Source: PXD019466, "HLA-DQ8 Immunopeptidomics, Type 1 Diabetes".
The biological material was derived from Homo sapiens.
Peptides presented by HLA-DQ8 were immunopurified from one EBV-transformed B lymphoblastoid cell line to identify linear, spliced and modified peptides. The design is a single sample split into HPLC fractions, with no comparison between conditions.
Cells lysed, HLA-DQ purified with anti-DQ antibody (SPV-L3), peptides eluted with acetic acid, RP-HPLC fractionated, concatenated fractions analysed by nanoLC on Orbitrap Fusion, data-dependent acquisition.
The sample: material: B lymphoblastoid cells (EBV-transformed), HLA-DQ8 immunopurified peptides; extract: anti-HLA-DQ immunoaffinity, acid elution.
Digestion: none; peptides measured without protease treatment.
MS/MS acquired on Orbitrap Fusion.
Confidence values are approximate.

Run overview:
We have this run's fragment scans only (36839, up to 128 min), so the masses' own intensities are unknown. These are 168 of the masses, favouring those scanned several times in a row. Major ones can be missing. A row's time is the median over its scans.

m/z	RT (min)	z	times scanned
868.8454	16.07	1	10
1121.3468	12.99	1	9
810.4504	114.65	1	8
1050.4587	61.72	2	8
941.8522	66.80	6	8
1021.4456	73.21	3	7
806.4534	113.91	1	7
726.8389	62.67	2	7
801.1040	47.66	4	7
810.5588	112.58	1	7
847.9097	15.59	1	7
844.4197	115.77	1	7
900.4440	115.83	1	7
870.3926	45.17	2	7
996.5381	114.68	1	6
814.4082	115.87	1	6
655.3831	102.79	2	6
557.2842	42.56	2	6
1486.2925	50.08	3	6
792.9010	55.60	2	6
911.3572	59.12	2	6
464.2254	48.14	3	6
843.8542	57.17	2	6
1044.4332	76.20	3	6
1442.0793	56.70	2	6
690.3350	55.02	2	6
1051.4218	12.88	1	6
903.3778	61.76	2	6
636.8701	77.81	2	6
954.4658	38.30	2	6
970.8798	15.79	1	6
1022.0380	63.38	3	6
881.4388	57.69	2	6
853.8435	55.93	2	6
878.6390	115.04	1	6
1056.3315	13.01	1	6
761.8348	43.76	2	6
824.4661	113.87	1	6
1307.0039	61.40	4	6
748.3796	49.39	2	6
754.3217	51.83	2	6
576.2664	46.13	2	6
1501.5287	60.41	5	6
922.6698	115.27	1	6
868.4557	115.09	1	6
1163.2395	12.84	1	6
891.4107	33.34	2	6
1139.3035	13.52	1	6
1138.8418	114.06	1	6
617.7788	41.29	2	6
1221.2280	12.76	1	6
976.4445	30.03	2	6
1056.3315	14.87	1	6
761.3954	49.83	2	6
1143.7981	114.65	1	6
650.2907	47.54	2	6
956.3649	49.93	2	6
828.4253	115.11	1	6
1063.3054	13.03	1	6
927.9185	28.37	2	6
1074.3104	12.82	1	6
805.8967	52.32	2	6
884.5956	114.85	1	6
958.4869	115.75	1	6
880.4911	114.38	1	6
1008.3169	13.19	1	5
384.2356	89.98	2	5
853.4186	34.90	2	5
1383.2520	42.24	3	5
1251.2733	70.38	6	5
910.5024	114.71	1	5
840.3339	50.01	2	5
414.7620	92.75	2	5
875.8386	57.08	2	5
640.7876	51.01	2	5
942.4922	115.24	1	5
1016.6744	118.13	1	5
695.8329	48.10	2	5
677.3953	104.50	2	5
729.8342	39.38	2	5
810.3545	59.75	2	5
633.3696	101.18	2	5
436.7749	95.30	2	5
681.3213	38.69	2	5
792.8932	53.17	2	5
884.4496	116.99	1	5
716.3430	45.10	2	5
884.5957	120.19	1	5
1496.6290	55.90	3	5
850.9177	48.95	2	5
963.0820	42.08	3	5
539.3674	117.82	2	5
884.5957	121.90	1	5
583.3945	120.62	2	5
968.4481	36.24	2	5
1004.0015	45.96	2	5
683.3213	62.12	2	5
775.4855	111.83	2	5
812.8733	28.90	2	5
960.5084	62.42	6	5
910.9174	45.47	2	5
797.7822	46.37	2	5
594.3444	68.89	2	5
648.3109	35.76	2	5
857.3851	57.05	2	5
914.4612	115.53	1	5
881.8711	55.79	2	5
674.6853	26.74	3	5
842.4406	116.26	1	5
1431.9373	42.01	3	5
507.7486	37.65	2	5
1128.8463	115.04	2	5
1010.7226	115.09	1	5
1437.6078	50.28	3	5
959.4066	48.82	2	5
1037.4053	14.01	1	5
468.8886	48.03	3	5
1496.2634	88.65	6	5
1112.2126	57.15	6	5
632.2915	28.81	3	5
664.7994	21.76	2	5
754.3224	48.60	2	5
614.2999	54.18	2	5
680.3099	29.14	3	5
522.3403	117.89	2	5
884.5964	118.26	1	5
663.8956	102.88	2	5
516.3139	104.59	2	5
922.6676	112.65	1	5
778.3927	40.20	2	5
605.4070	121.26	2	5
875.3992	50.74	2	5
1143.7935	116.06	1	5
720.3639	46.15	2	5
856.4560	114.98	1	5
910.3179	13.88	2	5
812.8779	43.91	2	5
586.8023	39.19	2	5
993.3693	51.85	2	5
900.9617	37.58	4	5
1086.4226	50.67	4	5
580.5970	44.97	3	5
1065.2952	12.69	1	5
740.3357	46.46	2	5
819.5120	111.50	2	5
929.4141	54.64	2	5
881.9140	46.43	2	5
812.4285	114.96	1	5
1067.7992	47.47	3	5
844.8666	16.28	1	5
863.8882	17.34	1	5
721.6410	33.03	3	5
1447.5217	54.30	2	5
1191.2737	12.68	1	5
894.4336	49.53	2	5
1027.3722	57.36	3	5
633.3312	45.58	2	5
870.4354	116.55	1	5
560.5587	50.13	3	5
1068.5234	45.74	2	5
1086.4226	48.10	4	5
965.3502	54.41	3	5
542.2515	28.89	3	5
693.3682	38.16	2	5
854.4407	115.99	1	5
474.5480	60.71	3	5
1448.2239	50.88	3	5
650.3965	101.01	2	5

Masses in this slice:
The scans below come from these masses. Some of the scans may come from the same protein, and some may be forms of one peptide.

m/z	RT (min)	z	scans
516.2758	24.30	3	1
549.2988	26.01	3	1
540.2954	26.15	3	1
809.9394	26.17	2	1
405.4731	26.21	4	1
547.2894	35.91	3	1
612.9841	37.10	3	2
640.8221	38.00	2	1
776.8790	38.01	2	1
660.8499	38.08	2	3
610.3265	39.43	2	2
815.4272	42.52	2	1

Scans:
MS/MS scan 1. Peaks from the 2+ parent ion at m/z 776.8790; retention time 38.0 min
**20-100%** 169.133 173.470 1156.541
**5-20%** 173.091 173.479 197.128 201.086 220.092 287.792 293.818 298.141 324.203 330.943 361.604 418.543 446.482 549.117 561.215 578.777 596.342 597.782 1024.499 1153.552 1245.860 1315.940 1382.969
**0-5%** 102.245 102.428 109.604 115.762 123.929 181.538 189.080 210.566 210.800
Proposed peptide: AEPVPGIKAEPDESN (0.90)
From: Ubiquitin-conjugating enzyme E2 N (UBE2N, P61088) (or a close relative)
Interpreted peaks: 220.092: y2; 561.215: y5; 1156.541: y11; 578.777: y11²⁺; 201.086: b2; 298.141: b3; 173.091: a2; 169.133: internal-PV-CO; 197.128: internal-PV; 596.342: internal-PGIKAE

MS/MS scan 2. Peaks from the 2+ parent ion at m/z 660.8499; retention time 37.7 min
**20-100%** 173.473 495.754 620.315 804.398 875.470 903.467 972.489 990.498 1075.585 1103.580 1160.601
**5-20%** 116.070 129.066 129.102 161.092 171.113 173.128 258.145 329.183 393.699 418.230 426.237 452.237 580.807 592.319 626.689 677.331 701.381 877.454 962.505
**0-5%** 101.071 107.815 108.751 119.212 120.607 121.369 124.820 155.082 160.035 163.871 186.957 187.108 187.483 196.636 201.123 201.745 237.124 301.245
Proposed peptide: TYRAQPSVSLGAA (0.95)
From: RNA-binding protein 14 (RBM14, Q96PK6)
Interpreted peaks: 161.092: y2; 418.230: y5; 701.381: y8; 620.315: b5; 804.398: b7; 903.467: b8; 452.237: b8²⁺; 990.498: b9; 495.754: b9²⁺; 1103.580: b10; 1160.601: b11; 580.807: b11²⁺; 393.699: b7-H2O²⁺; 972.489: b9-H2O; 237.124: a2; 592.319: a5; 875.470: a8; 962.505: a9; 1075.585: a10; 129.066: internal-GA; 171.113: internal-LG; 173.128: internal-SL-CO; 187.108: internal-SV; 201.123: internal-SL; 258.145: internal-SLG; 329.183: internal-SLGA; 101.071: immonium Q

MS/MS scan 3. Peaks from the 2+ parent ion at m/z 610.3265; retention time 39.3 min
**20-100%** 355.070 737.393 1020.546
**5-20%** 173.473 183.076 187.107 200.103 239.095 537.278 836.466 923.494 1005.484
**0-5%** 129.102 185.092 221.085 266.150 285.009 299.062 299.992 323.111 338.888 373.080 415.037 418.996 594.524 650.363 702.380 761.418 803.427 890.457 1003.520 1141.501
Proposed peptide: AQPSVSLGAAYR (0.99)
From: RNA-binding protein 14 (RBM14, Q96PK6)
Interpreted peaks: 537.278: y5; 650.363: y6; 737.393: y7; 836.466: y8; 923.494: y9; 1020.546: y10; 200.103: b2; 1003.520: y10-NH3; 183.076: b2-NH3; 185.092: internal-PS; 187.107: internal-SV

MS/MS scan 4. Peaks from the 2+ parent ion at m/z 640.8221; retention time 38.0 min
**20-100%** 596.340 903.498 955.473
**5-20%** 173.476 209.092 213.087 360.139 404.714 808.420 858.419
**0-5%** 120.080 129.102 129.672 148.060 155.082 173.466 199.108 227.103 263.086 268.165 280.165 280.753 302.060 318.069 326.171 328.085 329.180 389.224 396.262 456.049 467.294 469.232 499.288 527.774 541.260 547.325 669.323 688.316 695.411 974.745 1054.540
Proposed peptide: EPVPGIKAEPDE (0.99)
From: Ubiquitin-conjugating enzyme E2 N (UBE2N, P61088) (or a close relative)
Interpreted peaks: 148.060: y1; 263.086: y2; 360.139: y3; 688.316: y6; 858.419: y8; 955.473: y9; 1054.540: y10; 527.774: y10²⁺; 227.103: b2; 326.171: b3; 469.232: y9-H2O²⁺; 209.092: b2-H2O; 903.498: b9-H2O; 199.108: a2; 155.082: internal-PG; 213.087: internal-PD; 268.165: internal-PGI; 329.180: internal-KAE; 396.262: internal-PGIK; 467.294: internal-PGIKA; 596.340: internal-PGIKAE

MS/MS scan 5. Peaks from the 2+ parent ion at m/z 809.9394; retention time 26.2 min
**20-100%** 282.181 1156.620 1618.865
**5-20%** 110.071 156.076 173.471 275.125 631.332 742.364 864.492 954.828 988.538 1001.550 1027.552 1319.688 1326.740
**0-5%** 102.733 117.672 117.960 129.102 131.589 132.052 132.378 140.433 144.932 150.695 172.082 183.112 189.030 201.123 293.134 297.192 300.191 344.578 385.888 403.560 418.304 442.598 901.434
Proposed peptide: VTVYPAKTQPLQHH (0.90)
From: HLA class II histocompatibility antigen, DR beta 3 chain (HLA-DRB3, P79483)
Interpreted peaks: 156.076: y1; 293.134: y2; 631.332: y5; 1156.620: y10; 1319.688: y11; 201.123: b2; 300.191: b3; 988.538: b9; 1326.740: b12; 275.125: y2-H2O; 742.364: y6-NH3; 183.112: b2-H2O; 282.181: b3-H2O; 1618.865: p; 297.192: internal-PAK; 110.071: immonium H

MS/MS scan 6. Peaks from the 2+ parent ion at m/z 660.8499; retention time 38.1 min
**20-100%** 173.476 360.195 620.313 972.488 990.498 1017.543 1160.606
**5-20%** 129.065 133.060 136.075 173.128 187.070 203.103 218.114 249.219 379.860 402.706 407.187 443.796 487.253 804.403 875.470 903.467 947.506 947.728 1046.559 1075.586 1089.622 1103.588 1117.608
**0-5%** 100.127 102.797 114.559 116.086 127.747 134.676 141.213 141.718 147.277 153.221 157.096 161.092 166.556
Same precursor as scan 2 and at about the same time. Shared peaks include scan 2's b5, b7, b8, b9, b10, b11 and y2.
Proposed peptide: TYRAQPSVSLGAA (0.99)
From: RNA-binding protein 14 (RBM14, Q96PK6)
Interpreted peaks: 161.092: y2; 218.114: y3; 620.313: b5; 804.403: b7; 402.706: b7²⁺; 903.467: b8; 990.498: b9; 1103.588: b10; 1160.606: b11; 972.488: b9-H2O; 875.470: a8; 1075.586: a10; 136.075: immonium Y

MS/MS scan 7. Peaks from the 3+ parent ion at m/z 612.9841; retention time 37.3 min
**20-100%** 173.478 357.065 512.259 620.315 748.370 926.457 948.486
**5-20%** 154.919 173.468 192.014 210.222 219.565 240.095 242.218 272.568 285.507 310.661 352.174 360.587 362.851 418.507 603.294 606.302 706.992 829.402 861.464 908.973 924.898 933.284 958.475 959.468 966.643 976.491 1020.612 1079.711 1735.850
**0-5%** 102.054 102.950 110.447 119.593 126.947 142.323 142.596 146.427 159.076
Proposed peptide: SYRAQPSVSLGAPYRGQ (0.90)
From: RNA-binding protein 14 (RBM14, Q96PK6)
Interpreted peaks: 620.315: y5; 310.661: y5²⁺; 748.370: y7; 861.464: y8; 948.486: y9; 606.302: b5; 352.174: b6²⁺; 976.491: b9; 603.294: y5-NH3; 958.475: b9-H2O; 959.468: b9-NH3

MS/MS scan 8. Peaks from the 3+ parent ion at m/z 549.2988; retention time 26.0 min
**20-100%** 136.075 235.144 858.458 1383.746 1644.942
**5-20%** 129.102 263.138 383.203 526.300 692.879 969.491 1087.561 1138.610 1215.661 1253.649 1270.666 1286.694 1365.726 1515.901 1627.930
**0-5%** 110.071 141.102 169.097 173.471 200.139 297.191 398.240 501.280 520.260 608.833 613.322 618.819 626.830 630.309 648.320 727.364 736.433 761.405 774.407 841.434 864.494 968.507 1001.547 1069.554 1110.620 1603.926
Proposed peptide: VYPAKTQPLQHHNL (0.99)
From: HLA class II histocompatibility antigen, DR beta 3 chain (HLA-DRB3, P79483)
Interpreted peaks: 383.203: y3; 520.260: y4; 648.320: y5; 761.405: y6; 858.458: y7; 1087.561: y9; 1215.661: y10; 1286.694: y11; 1383.746: y12; 263.138: b2; 841.434: y7-NH3; 969.491: y8-NH3; 1069.554: y9-H2O; 1365.726: y12-H2O; 235.144: a2; 141.102: internal-PA-CO; 169.097: internal-PA; 200.139: internal-AK; 297.191: internal-PAK; 398.240: internal-PAKT; 526.300: internal-PAKTQ; 613.322: internal-PLQHH; 727.364: internal-PLQHHN; 110.071: immonium H; 136.075: immonium Y

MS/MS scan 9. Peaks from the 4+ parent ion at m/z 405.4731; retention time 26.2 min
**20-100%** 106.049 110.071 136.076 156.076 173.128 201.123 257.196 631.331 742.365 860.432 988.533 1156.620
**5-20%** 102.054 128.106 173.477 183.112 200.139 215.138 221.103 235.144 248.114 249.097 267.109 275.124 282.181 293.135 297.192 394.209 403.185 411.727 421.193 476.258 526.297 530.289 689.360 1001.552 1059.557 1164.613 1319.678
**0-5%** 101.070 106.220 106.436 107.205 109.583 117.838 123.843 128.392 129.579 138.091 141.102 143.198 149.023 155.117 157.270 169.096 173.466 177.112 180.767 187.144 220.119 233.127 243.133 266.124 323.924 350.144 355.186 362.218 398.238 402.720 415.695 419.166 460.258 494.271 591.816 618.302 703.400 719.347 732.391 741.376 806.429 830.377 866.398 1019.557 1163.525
The same neutral mass as scan 5, at another charge and at about the same time. Recurring here: that scan's b2, b9, y1, y2, y5, y10 and y11.
Proposed peptide: VTVYPAKTQPLQHH (0.99)
From: HLA class II histocompatibility antigen, DR beta 3 chain (HLA-DRB3, P79483)
Interpreted peaks: 156.076: y1; 293.135: y2; 421.193: y3; 631.331: y5; 860.432: y7; 1059.557: y9; 530.289: y9²⁺; 1156.620: y10; 1319.678: y11; 201.123: b2; 988.533: b9; 732.391: b13²⁺; 275.124: y2-H2O; 403.185: y3-H2O; 742.365: y6-NH3; 183.112: b2-H2O; 282.181: b3-H2O; 173.128: a2; 141.102: internal-PA-CO; 169.096: internal-PA; 200.139: internal-AK; 266.124: internal-QH; 297.192: internal-PAK; 398.238: internal-PAKT; 460.258: internal-YPAK; 476.258: internal-PLQH; 526.297: internal-PAKTQ; 101.070: immonium Q; 110.071: immonium H; 136.076: immonium Y

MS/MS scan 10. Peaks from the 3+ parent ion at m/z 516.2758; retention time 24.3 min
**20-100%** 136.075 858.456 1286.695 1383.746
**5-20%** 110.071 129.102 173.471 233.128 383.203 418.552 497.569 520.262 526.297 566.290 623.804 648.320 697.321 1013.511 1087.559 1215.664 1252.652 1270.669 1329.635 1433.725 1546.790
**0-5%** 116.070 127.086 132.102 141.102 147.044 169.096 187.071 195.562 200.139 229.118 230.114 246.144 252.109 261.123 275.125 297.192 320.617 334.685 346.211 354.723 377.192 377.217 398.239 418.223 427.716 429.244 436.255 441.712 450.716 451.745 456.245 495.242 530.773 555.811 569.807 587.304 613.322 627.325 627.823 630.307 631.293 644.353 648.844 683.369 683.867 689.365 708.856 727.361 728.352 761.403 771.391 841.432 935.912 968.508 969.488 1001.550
Relative to scan 8, the neutral mass is about 99.07 Da lighter. Shared peaks include scan 8's y4, y5, y6, y7, y9, y10, y11 and y12.
Proposed peptide: YPAKTQPLQHHNL (0.99)
From: HLA class II histocompatibility antigen, DR beta 3 chain (HLA-DRB3, P79483)
Interpreted peaks: 132.102: y1; 246.144: y2; 383.203: y3; 520.262: y4; 648.320: y5; 761.403: y6; 858.456: y7; 1087.559: y9; 1215.664: y10; 1286.695: y11; 1383.746: y12; 261.123: b2; 689.365: b6; 229.118: y2-NH3; 631.293: y5-NH3; 841.432: y7-NH3; 969.488: y8-NH3; 683.369: y12-H2O²⁺; 683.867: y12-NH3²⁺; 233.128: a2; 141.102: internal-PA-CO; 169.096: internal-PA; 200.139: internal-AK; 230.114: internal-TQ; 252.109: internal-HN; 275.125: internal-HH; 297.192: internal-PAK; 398.239: internal-PAKT; 429.244: internal-AKTQ; 526.297: internal-PAKTQ; 613.322: internal-PLQHH; 727.361: internal-PLQHHN; 110.071: immonium H; 136.075: immonium Y

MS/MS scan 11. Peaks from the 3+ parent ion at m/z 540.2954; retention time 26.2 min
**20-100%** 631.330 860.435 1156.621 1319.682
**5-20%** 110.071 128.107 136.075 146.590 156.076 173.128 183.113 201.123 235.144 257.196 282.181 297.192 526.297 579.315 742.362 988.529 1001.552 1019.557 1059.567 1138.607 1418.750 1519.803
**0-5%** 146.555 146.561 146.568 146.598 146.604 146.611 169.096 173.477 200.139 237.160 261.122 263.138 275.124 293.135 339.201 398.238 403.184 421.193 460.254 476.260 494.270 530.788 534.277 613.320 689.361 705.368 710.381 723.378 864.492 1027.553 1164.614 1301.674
The same neutral mass as scan 5, at another charge and at about the same time. Shared peaks include scan 5's b2, y1, y2, y5, y10 and y11.
Proposed peptide: VTVYPAKTQPLQHH (0.99)
From: HLA class II histocompatibility antigen, DR beta 3 chain (HLA-DRB3, P79483)
Interpreted peaks: 156.076: y1; 293.135: y2; 421.193: y3; 534.277: y4; 631.330: y5; 860.435: y7; 1059.567: y9; 1156.621: y10; 1319.682: y11; 1418.750: y12; 1519.803: y13; 201.123: b2; 275.124: y2-H2O; 403.184: y3-H2O; 742.362: y6-NH3; 1138.607: y10-H2O; 1301.674: y11-H2O; 183.113: b2-H2O; 282.181: b3-H2O; 173.128: a2; 169.096: internal-PA; 200.139: internal-AK; 235.144: internal-VY-CO; 261.122: internal-YP; 263.138: internal-VY; 297.192: internal-PAK; 339.201: internal-QPL; 398.238: internal-PAKT; 460.254: internal-YPAK; 476.260: internal-PLQH; 526.297: internal-PAKTQ; 110.071: immonium H; 136.075: immonium Y

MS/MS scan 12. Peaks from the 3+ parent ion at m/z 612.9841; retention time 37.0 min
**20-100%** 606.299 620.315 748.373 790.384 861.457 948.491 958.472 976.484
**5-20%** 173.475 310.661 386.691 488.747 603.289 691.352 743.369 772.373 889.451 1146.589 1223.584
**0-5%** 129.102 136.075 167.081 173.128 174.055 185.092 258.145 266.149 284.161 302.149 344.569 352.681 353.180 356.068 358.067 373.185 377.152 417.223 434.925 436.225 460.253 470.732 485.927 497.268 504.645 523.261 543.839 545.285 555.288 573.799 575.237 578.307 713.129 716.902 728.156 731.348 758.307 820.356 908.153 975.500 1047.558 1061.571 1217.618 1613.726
The same precursor as scan 7 and at about the same time. Shared peaks include that scan's b5, b9, y5, y5²⁺, y7, y8 and y9.
Proposed peptide: SYRAQPSVSLGAPYRGQ (0.99)
From: RNA-binding protein 14 (RBM14, Q96PK6)
Interpreted peaks: 523.261: y4; 620.315: y5; 310.661: y5²⁺; 691.352: y6; 748.373: y7; 861.457: y8; 948.491: y9; 1047.558: y10; 606.299: b5; 790.384: b7; 889.451: b8; 976.484: b9; 488.747: b9²⁺; 545.285: b10²⁺; 1146.589: b11; 573.799: b11²⁺; 1217.618: b12; 603.289: y5-NH3; 302.149: y5-NH3²⁺; 731.348: y7-NH3; 772.373: b7-H2O; 386.691: b7-H2O²⁺; 436.225: b8-H2O²⁺; 958.472: b9-H2O; 578.307: a5; 167.081: internal-PS-H2O; 185.092: internal-PS; 258.145: internal-SLG; 266.149: internal-PSV-H2O; 284.161: internal-PSV; 417.223: internal-PYR; 136.075: immonium Y

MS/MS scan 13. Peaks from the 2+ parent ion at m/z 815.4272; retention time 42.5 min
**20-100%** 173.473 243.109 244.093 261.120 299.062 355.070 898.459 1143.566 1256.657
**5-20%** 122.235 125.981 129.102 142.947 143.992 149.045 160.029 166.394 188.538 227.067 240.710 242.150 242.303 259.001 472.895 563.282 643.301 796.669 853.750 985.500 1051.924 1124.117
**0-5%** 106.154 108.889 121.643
Proposed peptide: GQEEKAGVVSTGLIQN (0.90)
From: HLA class II histocompatibility antigen, DR beta 3 chain (HLA-DRB3, P79483) (or a close relative)
Interpreted peaks: 261.120: y2; 643.301: b6; 898.459: b9; 985.500: b10; 1143.566: b12; 1256.657: b13; 243.109: y2-H2O; 244.093: y2-NH3; 563.282: b12-H2O²⁺

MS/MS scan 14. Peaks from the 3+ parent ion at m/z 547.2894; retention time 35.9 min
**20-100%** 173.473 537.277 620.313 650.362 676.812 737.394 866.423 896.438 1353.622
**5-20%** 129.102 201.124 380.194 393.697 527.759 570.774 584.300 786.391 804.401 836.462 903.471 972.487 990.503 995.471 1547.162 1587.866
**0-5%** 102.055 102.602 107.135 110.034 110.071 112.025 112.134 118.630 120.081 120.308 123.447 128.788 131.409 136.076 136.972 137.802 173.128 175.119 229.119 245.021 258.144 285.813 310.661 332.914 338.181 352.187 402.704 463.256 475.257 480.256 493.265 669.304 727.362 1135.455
Compared with scan 2, the neutral mass is about 319.16 Da heavier. Recurring here: scan 2's b5, b7, b8 and b9. Shifted by that mass: scan 2's y2 to 480.256 (y4 here), y5 to 737.394 (y7 here).
Proposed peptide: TYRAQPSVSLGAAYR (0.99)
From: RNA-binding protein 14 (RBM14, Q96PK6)
Interpreted peaks: 175.119: y1; 338.181: y2; 480.256: y4; 537.277: y5; 650.362: y6; 737.394: y7; 836.462: y8; 620.313: b5; 310.661: b5²⁺; 804.401: b7; 402.704: b7²⁺; 903.471: b8; 990.503: b9; 786.391: b7-H2O; 393.697: b7-H2O²⁺; 972.487: b9-H2O; 173.128: internal-SL-CO; 201.124: internal-SL; 258.144: internal-SLG; 136.076: immonium Y

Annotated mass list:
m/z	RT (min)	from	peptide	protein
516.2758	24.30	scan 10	YPAKTQPLQHHNL	HLA-DRB3
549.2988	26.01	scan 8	VYPAKTQPLQHHNL	HLA-DRB3
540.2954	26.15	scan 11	VTVYPAKTQPLQHH	HLA-DRB3
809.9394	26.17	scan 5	VTVYPAKTQPLQHH	HLA-DRB3
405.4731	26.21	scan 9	VTVYPAKTQPLQHH	HLA-DRB3
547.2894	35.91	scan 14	TYRAQPSVSLGAAYR	RBM14
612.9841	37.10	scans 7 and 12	SYRAQPSVSLGAPYRGQ	RBM14
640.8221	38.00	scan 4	EPVPGIKAEPDE	UBE2N (or a close relative)
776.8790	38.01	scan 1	AEPVPGIKAEPDESN	UBE2N (or a close relative)
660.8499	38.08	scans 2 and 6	TYRAQPSVSLGAA	RBM14
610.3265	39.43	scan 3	AQPSVSLGAAYR	RBM14
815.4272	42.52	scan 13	GQEEKAGVVSTGLIQN	HLA-DRB3 (or a close relative)

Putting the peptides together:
- Scans 1 and 4: 2 peptides of Ubiquitin-conjugating enzyme E2 N (UBE2N, P61088). These scans cover residues 17-31 of its 152 residues. Each could also come from a close relative.
- Scans 2, 3, 6, 7, 12 and 14: 4 peptides of RNA-binding protein 14 (RBM14, Q96PK6). These scans cover residues 236-250 and 272-288 of its 669 residues.
- Scans 5, 8, 9, 10, 11 and 13: 4 peptides of HLA class II histocompatibility antigen, DR beta 3 chain (HLA-DRB3, P79483). These scans cover residues 128-143 and 164-179 of its 266 residues. 1 of the peptides could also come from a close relative.